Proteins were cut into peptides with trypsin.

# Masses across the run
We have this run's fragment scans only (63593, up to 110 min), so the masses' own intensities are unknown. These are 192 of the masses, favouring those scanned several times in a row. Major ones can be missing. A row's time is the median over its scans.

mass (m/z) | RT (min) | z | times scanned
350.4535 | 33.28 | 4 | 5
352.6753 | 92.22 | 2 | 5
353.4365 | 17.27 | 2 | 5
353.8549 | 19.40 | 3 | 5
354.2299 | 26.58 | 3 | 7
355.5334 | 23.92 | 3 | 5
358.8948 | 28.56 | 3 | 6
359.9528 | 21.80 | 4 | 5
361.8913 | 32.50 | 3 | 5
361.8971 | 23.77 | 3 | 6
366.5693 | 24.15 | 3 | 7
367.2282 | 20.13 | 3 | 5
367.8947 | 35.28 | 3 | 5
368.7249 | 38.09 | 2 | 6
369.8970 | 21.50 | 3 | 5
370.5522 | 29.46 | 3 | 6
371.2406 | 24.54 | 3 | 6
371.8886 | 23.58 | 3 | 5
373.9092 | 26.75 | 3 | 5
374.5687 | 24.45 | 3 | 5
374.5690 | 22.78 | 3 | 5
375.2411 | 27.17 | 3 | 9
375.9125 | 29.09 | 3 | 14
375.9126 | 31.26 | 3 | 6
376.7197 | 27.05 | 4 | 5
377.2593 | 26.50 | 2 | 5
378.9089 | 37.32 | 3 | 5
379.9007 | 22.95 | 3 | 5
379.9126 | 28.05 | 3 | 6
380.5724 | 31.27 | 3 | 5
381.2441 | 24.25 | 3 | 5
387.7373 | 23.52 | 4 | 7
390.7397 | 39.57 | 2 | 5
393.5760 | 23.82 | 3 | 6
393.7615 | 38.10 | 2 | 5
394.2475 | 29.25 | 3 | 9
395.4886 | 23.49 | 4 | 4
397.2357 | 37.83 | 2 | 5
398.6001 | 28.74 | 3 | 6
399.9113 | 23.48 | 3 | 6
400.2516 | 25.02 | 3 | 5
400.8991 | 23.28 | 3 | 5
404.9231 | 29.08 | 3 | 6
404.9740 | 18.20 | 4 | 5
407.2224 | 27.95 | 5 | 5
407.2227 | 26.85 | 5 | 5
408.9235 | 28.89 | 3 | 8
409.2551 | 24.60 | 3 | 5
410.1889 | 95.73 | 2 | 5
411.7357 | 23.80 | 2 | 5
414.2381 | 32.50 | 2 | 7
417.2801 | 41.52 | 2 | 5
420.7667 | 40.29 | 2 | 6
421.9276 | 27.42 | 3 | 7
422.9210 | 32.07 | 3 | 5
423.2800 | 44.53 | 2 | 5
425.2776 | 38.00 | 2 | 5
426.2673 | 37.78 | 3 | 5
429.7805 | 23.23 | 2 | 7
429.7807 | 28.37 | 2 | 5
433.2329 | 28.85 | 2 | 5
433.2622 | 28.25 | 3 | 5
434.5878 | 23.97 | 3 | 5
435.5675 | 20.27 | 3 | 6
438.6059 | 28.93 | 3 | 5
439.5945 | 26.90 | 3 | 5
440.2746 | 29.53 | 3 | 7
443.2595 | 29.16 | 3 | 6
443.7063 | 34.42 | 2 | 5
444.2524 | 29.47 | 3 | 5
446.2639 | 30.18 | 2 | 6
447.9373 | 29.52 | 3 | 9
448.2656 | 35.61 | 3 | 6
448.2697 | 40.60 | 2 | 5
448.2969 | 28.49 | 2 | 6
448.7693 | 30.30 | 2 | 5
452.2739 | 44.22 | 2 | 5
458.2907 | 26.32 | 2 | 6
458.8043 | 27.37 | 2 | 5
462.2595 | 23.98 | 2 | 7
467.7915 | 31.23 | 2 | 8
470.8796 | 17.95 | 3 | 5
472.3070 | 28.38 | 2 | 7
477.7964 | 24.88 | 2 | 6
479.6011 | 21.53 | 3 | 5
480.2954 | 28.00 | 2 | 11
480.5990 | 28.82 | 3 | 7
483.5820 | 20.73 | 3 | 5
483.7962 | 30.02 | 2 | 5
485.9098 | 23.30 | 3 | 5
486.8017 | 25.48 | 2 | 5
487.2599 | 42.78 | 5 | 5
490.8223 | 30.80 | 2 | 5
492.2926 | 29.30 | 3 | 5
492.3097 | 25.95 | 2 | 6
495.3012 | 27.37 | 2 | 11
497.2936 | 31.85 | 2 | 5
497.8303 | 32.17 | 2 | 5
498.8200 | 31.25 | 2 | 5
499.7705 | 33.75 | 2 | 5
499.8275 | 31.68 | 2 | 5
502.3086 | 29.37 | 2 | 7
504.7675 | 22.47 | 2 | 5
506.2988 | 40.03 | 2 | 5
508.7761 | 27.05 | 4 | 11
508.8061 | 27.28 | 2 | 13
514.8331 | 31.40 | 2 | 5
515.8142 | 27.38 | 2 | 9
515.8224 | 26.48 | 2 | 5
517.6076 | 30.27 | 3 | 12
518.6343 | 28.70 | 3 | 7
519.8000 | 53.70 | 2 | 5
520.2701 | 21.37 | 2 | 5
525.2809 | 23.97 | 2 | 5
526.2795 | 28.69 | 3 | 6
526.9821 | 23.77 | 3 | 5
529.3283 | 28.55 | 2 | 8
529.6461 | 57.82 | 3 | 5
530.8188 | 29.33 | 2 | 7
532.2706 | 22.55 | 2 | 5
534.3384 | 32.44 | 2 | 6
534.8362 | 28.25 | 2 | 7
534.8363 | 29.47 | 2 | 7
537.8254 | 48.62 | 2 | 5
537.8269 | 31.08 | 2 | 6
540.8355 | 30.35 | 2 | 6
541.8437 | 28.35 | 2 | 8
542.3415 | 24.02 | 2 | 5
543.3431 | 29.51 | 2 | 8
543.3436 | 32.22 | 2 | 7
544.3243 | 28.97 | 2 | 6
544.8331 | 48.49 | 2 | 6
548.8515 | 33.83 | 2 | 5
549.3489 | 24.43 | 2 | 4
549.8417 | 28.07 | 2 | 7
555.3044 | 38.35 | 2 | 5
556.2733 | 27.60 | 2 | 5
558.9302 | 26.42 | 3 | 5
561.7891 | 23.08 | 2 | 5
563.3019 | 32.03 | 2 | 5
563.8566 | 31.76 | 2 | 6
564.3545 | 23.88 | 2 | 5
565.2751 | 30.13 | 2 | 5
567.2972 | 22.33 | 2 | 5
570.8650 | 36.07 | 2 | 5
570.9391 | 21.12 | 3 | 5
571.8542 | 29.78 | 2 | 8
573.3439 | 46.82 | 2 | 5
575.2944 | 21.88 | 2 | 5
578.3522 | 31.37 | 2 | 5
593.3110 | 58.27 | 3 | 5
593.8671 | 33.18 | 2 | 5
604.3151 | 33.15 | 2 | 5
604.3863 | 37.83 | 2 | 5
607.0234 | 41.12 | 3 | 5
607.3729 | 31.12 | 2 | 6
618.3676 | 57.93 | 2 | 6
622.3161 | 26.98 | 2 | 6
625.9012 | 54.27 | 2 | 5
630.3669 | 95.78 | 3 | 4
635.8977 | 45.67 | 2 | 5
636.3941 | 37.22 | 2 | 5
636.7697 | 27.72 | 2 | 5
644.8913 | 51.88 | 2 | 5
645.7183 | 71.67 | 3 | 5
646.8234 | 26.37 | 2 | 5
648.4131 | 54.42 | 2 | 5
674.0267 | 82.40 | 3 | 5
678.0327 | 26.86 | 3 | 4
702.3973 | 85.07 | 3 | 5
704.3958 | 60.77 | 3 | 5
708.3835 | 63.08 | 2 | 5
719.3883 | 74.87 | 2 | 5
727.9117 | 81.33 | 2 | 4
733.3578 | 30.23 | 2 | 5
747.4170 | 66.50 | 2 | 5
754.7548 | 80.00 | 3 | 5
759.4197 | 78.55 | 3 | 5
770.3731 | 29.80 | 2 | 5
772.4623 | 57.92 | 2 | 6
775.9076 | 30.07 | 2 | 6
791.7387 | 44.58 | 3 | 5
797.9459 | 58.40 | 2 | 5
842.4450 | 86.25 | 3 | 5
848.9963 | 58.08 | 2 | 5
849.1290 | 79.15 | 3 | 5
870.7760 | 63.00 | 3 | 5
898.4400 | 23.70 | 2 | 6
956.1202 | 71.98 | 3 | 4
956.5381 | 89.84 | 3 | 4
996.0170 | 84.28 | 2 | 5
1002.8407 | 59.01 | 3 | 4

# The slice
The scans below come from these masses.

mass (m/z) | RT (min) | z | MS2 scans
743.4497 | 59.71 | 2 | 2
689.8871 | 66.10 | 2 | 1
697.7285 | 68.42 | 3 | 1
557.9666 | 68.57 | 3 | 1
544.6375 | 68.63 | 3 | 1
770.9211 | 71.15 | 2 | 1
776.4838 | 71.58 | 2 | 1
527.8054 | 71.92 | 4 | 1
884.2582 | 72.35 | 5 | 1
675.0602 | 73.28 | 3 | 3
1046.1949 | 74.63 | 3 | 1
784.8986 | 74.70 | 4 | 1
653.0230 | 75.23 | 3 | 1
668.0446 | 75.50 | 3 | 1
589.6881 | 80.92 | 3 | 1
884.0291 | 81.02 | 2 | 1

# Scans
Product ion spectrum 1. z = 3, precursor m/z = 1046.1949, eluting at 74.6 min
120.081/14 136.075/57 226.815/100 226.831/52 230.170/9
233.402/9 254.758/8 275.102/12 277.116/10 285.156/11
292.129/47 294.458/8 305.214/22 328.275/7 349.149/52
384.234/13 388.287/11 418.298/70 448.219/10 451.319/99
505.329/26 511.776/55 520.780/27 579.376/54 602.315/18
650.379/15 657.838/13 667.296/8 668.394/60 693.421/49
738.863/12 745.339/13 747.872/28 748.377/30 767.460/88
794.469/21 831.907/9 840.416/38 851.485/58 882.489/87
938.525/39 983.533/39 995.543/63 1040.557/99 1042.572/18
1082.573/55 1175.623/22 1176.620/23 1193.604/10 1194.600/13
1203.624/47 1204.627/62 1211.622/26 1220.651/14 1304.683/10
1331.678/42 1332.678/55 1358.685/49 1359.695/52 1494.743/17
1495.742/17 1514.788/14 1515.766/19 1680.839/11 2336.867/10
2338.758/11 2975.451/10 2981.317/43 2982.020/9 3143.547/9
Peaks accounted for: 1040.557: b7; 451.319: y1; 767.460: b4; 882.489: b5; 418.298: b1; 995.543: y7; 1204.627: b8 isotope; 668.394: b3; 851.485: y5; 136.075: Imm-Y; 1332.678: b9 isotope; 1082.573: y8; 579.376: y2; 349.149: internal GYQ; 1359.695: y10 isotope; 1358.685: y10; 693.421: y3; 1203.624: b8; 292.129: internal YQ; 1331.678: b9; 983.533: b6; 938.525: y6; 505.329: b2; 1211.622: y9; 1176.620: a8 isotope; 305.214: tag ion; 1175.623: a8; 794.469: y4; 1495.742: b10 isotope; 1494.743: b10; 650.379: b3-H2O; 120.081: Imm-F; 1514.788: y12; 1194.600: y9-NH3; 285.156: internal QGV; 1193.604: y9-H2O; 277.116: internal FE; 448.219: internal YQGV
ID: [TMTpro]-ISYVDTGYQYQGVFESGSGTNQK[TMTpro]
Probability correct: 99%

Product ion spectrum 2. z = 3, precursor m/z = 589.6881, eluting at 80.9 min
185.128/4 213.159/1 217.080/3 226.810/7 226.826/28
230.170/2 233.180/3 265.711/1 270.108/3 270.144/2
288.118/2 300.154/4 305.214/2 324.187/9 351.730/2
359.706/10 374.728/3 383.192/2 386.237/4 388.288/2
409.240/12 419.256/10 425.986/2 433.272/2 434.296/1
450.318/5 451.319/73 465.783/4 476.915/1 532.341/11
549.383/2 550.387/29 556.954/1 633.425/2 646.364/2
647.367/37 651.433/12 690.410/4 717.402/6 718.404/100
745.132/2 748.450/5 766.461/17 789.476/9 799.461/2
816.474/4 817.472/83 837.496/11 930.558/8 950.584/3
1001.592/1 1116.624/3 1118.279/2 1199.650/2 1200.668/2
Peaks accounted for: 718.404: b4; 817.472: b5; 451.319: y1; 647.367: b3; 550.387: y2; 766.461: y4; 651.433: y3; 837.496: y5; 532.341: b2; 419.256: b1; 789.476: a5; 930.558: b6; 748.450: y4-H2O; 690.410: a4; 185.128: internal LA; 300.154: internal LDA; 374.728: y4-H2O 2+; 217.080: internal DT; 270.108: internal ADT-H2O; 950.584: y6; 1116.624: b8; 305.214: tag ion; 633.425: y3-H2O; 799.461: b5-H2O; 1199.650: b9-H2O; 288.118: internal ADT; 434.296: y1-NH3; 1001.592: b7; 213.159: internal VL
ID: [TMTpro]-NLDAVLADTVK[TMTpro]
Probability correct: 99%

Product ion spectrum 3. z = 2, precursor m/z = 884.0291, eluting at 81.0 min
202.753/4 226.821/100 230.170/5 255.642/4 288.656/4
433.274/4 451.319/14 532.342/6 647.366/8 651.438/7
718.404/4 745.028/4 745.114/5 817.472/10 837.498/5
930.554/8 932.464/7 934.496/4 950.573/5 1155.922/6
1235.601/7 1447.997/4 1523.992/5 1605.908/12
Same neutral mass as scan 2, in a different charge state and at about the same time. Shared peaks include scan 2's b3, b4, b5, b6, y1, y3, y5 and y6.
Peaks accounted for: 451.319: y1; 817.472: b5; 647.366: b3; 930.554: b6; 651.438: y3; 532.342: b2; 837.498: y5; 950.573: y6; 718.404: b4
ID: [TMTpro]-NLDAVLADTVK[TMTpro]
Probability correct: 99%

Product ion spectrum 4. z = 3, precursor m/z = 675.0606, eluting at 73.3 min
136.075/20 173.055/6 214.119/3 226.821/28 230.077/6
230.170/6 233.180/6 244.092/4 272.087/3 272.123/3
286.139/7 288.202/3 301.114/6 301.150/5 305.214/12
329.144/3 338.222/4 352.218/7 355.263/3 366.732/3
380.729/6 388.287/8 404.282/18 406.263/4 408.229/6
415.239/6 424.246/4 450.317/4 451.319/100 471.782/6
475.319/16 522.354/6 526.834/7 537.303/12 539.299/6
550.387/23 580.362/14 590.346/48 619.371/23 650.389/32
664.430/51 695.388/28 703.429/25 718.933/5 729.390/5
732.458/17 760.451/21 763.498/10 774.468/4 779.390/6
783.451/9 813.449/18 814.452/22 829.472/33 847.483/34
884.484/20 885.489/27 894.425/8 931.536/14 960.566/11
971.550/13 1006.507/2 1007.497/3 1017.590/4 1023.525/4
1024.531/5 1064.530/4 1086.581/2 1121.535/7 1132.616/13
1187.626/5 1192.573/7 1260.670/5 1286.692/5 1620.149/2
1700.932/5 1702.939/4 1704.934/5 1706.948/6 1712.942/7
Peaks accounted for: 451.319: y1; 664.430: y3; 590.346: b3; 847.483: b6; 829.472: b6-H2O; 703.429: b4; 550.387: y2; 760.451: b5; 404.282: b1; 732.458: a5; 475.319: b2; 1132.616: b9; 305.214: tag ion; 960.566: b7; 763.498: y4; 286.139: internal N[Deamidated]LG; 301.114: internal GDQ; 173.055: internal GD; 1260.670: b10; 1017.590: b8; 244.092: internal DQ; 214.119: internal VN
ID: [TMTpro]-VAN[Deamidated]LGSLGDQVNVK[TMTpro]
Probability correct: 99%

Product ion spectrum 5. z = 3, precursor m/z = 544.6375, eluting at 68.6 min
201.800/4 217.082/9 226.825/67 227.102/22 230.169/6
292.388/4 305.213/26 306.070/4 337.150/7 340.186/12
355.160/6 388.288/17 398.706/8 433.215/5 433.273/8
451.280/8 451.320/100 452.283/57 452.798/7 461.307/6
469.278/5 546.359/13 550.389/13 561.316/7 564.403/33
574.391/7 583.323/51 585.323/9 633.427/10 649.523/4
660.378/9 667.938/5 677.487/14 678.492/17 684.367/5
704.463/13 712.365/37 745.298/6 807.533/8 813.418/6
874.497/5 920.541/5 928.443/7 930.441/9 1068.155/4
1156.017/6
Peaks accounted for: 451.320: y1; 452.283: b1; 583.323: b2; 712.365: b3; 564.403: y2; 305.213: tag ion; 704.463: y4; 633.427: y3; 217.082: internal TD; 928.443: b5; 813.418: b4; 920.541: y6; 684.367: a3
ID: [TMTpro]-FMETDAS[Dehydrated]LK[TMTpro]
Probability correct: 90%

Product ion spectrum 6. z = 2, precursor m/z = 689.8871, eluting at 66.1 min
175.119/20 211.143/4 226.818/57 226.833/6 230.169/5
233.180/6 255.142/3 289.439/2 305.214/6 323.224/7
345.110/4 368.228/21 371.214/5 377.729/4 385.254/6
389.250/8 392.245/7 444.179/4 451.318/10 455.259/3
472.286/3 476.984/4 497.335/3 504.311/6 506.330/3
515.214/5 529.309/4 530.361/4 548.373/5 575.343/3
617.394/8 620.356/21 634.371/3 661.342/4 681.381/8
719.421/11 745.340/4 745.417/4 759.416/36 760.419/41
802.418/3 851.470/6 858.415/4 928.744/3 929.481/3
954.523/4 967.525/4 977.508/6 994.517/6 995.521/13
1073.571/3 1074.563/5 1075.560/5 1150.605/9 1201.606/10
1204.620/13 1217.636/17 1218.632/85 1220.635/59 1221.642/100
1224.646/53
Peaks accounted for: 759.416: y7; 620.356: b3; 368.228: y3-NH3; 175.119: y1; 719.421: b4; 392.245: b1; 305.214: tag ion; 385.254: y3; 994.517: b7; 529.309: y5; 472.286: y4; 455.259: y4-NH3
ID: [TMTpro]-SLDVMGSPIR
Probability correct: 99%

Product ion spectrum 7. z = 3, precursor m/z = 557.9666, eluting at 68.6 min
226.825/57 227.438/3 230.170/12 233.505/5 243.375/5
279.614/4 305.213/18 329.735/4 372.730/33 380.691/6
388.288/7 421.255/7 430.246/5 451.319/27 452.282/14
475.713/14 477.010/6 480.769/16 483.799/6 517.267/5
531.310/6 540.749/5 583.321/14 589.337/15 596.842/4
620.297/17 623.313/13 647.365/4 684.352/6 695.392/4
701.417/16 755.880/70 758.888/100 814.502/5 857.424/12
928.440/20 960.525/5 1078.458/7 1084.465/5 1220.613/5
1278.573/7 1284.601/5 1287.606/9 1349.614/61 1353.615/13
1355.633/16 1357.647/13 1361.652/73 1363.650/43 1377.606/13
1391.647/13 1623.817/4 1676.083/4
Peaks accounted for: none
ID: none found

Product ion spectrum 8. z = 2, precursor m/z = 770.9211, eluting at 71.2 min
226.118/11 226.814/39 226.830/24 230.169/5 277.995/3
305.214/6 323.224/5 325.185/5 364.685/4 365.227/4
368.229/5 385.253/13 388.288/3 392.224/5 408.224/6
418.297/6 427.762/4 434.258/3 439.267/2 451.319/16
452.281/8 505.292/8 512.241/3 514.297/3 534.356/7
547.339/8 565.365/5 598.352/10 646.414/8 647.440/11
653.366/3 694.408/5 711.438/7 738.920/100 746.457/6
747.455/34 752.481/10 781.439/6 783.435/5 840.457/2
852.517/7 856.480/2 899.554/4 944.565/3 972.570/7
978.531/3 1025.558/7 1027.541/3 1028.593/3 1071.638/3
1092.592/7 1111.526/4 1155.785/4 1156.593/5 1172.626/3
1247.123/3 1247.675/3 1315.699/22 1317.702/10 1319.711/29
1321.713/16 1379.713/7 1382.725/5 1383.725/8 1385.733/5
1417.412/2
Peaks accounted for: 738.920: precursor-CH4SO 2+; 385.253: y3; 452.281: b1; 1025.558: y9-CH4SO; 1092.592: b7-CH4SO; 781.439: b4; 305.214: tag ion; 1156.593: b7; 368.229: y3-NH3; 783.435: y7-CH4SO; 694.408: b3; 565.365: b2; 1027.541: b6; 514.297: y4
ID: [TMTpro]-FIESVM[Oxidation]EPLR
Probability correct: 90%
Likely also present: [TMTpro]-LEVTPQVTADGSVIM[Oxidation]K[TMTpro]/3 at m/z 771.44, with 451.319: y1; 547.339: b2; 598.352: y2; 711.438: y3; 747.455: b4; 972.570: b6; 1071.638: b7

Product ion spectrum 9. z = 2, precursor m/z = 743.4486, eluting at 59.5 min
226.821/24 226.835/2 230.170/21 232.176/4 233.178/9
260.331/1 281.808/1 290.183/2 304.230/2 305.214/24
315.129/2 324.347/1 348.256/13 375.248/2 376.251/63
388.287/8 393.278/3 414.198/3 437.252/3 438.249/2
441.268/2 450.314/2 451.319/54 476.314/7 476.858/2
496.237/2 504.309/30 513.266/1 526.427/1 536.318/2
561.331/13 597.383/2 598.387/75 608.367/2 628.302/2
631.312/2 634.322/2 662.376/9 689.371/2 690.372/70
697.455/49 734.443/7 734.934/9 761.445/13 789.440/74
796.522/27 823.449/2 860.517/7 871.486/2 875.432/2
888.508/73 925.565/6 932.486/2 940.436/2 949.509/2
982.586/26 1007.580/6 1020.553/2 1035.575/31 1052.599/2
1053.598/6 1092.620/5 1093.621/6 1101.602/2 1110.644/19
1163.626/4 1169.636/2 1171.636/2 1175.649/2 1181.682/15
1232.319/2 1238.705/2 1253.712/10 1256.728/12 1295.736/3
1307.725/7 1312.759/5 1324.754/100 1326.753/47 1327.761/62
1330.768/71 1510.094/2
Peaks accounted for: 598.387: y2; 789.440: b5; 888.508: b6; 690.372: b4; 376.251: b1; 451.319: y1; 697.455: y3; 1035.575: b7; 504.309: b2; 796.522: y4; 982.586: y6; 305.214: tag ion; 1110.644: y7; 348.256: a1; 761.445: a5; 561.331: b3; 662.376: a4; 734.934: precursor-NH3 2+; 476.314: a2; 860.517: a6; 734.443: precursor-H2O 2+; 1093.621: y7-NH3; 925.565: y5; 1007.580: a7; 414.198: internal QGEV; 315.129: internal QGE; 871.486: b6-NH3
ID: [TMTpro]-AQGEVVFK[TMTpro]
Probability correct: 99%

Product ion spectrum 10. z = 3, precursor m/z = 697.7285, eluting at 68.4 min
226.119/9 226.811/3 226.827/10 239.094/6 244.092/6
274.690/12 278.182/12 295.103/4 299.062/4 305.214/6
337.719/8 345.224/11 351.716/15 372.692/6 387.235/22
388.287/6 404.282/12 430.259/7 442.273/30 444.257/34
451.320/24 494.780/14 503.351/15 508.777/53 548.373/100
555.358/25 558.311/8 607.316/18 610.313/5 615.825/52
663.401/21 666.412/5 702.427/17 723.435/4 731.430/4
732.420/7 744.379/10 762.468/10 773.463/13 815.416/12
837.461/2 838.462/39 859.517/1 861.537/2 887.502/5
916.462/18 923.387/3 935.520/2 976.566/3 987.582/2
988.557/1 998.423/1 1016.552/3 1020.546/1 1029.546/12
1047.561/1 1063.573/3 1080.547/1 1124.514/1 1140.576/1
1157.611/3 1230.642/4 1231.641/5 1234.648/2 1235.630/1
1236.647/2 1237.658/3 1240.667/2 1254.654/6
Peaks accounted for: 548.373: y2; 508.777: b6 2+; 615.825: b8 2+; 444.257: b5 2+; 442.273: b1; 555.358: b2; 451.320: y1; 387.235: b4 2+; 663.401: y3; 607.316: b8-NH3 2+; 702.427: b3; 351.716: b3 2+; 773.463: b4; 274.690: y2 2+; 278.182: b2 2+; 762.468: y4; 558.311: b7 2+; 305.214: tag ion; 244.092: internal NE; 887.502: b5; 1231.641: b8 isotope; 1230.642: b8; 976.566: y6; 1016.552: b6; 861.537: y5; 988.557: a6
ID: [TMTpro]-HLFANEVDVVDPK[TMTpro]
Probability correct: 99%
Likely also present: [TMTpro]-VVYGDPQLTAHFDAVR/3 at m/z 698.04, with 345.224: y3; 503.351: b2; 666.412: b3; 723.435: b4; 744.379: y6; 815.416: y7; 838.462: b5; 916.462: y8; 935.520: b6; 1029.546: y9; 1063.573: b7; 1157.611: y10; 1254.654: y11

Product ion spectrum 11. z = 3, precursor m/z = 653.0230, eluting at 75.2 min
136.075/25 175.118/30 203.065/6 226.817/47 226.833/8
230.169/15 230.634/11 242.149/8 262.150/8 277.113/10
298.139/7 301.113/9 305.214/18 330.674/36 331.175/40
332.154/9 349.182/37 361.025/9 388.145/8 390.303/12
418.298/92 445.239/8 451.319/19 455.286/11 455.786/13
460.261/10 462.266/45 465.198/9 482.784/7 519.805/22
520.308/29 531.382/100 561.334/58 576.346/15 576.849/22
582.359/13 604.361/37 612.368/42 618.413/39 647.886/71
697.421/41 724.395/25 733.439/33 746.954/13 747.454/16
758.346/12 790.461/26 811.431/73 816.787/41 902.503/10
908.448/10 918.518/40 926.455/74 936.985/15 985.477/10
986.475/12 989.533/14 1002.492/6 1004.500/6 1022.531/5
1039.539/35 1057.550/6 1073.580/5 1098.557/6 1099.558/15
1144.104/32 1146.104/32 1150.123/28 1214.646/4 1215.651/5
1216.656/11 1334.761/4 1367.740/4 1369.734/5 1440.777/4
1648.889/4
Peaks accounted for: 531.382: b2; 418.298: b1; 926.455: y8; 811.431: y7; 561.334: y5; 462.266: y4; 918.518: b6; 331.175: y3-H2O; 618.413: b3; 349.182: y3; 1039.539: y9; 733.439: b4; 175.118: y1; 790.461: b5; 724.395: y6; 136.075: Imm-Y; 305.214: tag ion; 390.303: a1; 908.448: y8-H2O; 465.198: internal DSYV; 301.113: internal N[Deamidated]GQ; 332.154: y3-NH3; 262.150: y2; 388.145: internal SN[Deamidated]GQ; 445.239: y4-NH3; 242.149: internal QL; 203.065: internal SN[Deamidated]; 1215.651: b9-H2O
ID: [TMTpro]-LISN[Deamidated]GQLDSYVISSR
Probability correct: 99%

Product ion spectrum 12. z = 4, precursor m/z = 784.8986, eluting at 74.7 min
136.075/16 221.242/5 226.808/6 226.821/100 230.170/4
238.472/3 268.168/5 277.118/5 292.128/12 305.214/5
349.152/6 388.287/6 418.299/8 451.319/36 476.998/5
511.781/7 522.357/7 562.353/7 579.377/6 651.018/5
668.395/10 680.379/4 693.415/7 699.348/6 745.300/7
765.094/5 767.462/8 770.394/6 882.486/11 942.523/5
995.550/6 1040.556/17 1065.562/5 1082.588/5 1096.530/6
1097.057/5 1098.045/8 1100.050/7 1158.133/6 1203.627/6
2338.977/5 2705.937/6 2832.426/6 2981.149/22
Same neutral mass as scan 1, in a different charge state and at about the same time. Shared peaks include scan 1's b5, b7, b8, y1, y2, y3, y7 and y8.
Peaks accounted for: 451.319: y1; 1040.556: b7; 136.075: Imm-Y; 882.486: b5; 668.395: b3; 767.462: b4; 418.299: b1; 562.353: y2-NH3; 693.415: y3; 995.550: y7; 579.377: y2; 349.152: internal GYQ; 1203.627: b8; 1082.588: y8; 305.214: tag ion; 1065.562: y8-NH3
ID: [TMTpro]-ISYVDTGYQYQGVFESGSGTNQK[TMTpro]
Probability correct: 99%

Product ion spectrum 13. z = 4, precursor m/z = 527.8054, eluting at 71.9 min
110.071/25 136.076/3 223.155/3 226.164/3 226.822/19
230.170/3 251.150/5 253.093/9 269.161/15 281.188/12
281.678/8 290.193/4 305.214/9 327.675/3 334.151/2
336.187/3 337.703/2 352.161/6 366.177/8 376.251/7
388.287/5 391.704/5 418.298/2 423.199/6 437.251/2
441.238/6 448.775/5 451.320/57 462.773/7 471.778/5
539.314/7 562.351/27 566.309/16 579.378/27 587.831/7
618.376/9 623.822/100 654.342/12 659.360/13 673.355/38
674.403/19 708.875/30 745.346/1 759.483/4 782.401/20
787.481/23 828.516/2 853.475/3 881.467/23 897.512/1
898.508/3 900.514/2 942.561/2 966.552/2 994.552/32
Peaks accounted for: 623.822: b8 2+; 451.320: y1; 673.355: b9 2+; 994.552: b6; 708.875: b10 2+; 562.351: y2-NH3; 579.378: y2; 110.071: Imm-H; 881.467: b5; 782.401: b4; 566.309: b7 2+; 654.342: b3; 253.093: internal HD; 305.214: tag ion; 281.678: y2-NH3 2+; 366.177: internal LHD; 376.251: b1; 539.314: b2; 423.199: internal HDVA; 352.161: internal HDV; 251.150: internal LH; 290.193: y2 2+; 223.155: internal LH-CO; 853.475: a5; 136.076: Imm-Y; 226.164: y1 2+; 966.552: a6
ID: [TMTpro]-AYDQVLHDVAIQK[TMTpro]
Probability correct: 99%

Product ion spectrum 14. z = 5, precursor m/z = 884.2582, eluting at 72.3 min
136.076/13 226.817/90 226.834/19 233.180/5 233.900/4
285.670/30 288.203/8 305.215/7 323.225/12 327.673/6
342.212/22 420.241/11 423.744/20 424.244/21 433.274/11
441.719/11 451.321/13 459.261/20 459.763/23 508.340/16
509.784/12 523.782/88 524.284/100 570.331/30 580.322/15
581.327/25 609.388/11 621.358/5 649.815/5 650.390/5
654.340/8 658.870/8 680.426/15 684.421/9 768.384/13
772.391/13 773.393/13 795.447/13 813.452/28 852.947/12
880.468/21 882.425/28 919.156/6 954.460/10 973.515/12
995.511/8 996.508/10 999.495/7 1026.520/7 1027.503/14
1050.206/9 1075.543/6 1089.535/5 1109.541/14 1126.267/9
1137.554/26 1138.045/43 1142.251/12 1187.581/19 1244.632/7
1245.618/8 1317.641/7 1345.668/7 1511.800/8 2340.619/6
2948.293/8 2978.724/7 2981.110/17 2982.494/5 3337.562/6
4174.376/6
Peaks accounted for: none
ID: unknown

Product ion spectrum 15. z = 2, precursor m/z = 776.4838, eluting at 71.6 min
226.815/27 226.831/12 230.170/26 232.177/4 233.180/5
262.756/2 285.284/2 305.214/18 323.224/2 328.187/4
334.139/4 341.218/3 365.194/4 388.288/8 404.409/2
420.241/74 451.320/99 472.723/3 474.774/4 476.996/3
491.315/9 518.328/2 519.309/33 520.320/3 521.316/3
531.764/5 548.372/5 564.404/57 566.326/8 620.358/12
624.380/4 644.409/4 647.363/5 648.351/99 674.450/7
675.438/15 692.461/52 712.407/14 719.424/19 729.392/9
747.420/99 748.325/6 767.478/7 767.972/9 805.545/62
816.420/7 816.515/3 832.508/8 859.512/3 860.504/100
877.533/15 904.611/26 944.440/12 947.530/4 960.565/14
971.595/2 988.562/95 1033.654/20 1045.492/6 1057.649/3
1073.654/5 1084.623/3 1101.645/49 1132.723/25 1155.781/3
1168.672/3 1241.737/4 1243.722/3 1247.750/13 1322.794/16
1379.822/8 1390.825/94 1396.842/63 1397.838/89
Peaks accounted for: 860.504: b5; 648.351: b3; 451.320: y1; 747.420: b4; 988.562: b6; 420.241: b1; 805.545: y4; 564.404: y2; 692.461: y3; 1101.645: b7; 519.309: b2; 904.611: y5; 1132.723: y7; 1033.654: y6; 719.424: a4; 305.214: tag ion; 675.438: y3-NH3; 960.565: a6; 620.358: a3; 491.315: a2; 767.972: precursor-NH3 2+; 832.508: a5; 767.478: precursor-H2O 2+; 674.450: y3-H2O; 1073.654: a7; 328.187: internal VEV; 341.218: internal VLQ; 1084.623: b7-NH3
ID: [TMTpro]-DVEVLQIK[TMTpro]
Probability correct: 99%

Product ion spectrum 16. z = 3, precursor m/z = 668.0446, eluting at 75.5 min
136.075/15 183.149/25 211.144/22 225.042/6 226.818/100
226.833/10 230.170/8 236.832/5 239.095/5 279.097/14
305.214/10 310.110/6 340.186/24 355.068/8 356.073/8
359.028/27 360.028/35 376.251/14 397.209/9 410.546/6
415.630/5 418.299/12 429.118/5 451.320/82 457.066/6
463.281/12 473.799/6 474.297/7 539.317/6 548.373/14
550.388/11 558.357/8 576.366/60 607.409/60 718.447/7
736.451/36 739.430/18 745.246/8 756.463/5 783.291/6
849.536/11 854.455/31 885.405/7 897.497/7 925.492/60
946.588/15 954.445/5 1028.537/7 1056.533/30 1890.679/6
Peaks accounted for: 451.320: y1; 576.366: b3; 607.409: y3; 925.492: b6; 736.451: y4; 854.455: b5; 1056.533: b7; 183.149: internal PL-CO; 340.186: internal PLE; 211.144: internal PL; 739.430: b4; 946.588: y6; 136.075: Imm-Y; 279.097: internal YN[Deamidated]; 548.373: a3; 376.251: b1; 463.281: b2; 849.536: y5; 550.388: y2; 305.214: tag ion; 397.209: internal PLEG; 558.357: b3-H2O; 718.447: y4-H2O; 1028.537: a7; 897.497: a6; 539.317: y7 2+; 473.799: y6 2+
ID: [TMTpro]-ASIYN[Deamidated]AMPLEGVK[TMTpro]
Probability correct: 99%

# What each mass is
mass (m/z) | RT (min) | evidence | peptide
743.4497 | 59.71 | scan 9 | [TMTpro]-AQGEVVFK[TMTpro]
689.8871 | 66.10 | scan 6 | [TMTpro]-SLDVMGSPIR
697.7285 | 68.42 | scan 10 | [TMTpro]-HLFANEVDVVDPK[TMTpro]
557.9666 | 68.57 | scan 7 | unknown
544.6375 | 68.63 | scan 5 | [TMTpro]-FMETDAS[Dehydrated]LK[TMTpro]
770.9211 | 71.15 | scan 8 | [TMTpro]-FIESVM[Oxidation]EPLR
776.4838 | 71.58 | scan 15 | [TMTpro]-DVEVLQIK[TMTpro]
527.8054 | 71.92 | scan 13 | [TMTpro]-AYDQVLHDVAIQK[TMTpro]
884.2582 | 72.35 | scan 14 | unknown
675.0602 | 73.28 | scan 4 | [TMTpro]-VAN[Deamidated]LGSLGDQVNVK[TMTpro]
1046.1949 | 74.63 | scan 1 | [TMTpro]-ISYVDTGYQYQGVFESGSGTNQK[TMTpro]
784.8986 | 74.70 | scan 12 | [TMTpro]-ISYVDTGYQYQGVFESGSGTNQK[TMTpro]
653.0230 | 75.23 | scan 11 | [TMTpro]-LISN[Deamidated]GQLDSYVISSR
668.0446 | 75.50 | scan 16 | [TMTpro]-ASIYN[Deamidated]AMPLEGVK[TMTpro]
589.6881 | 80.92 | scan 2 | [TMTpro]-NLDAVLADTVK[TMTpro]
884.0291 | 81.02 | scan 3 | [TMTpro]-NLDAVLADTVK[TMTpro]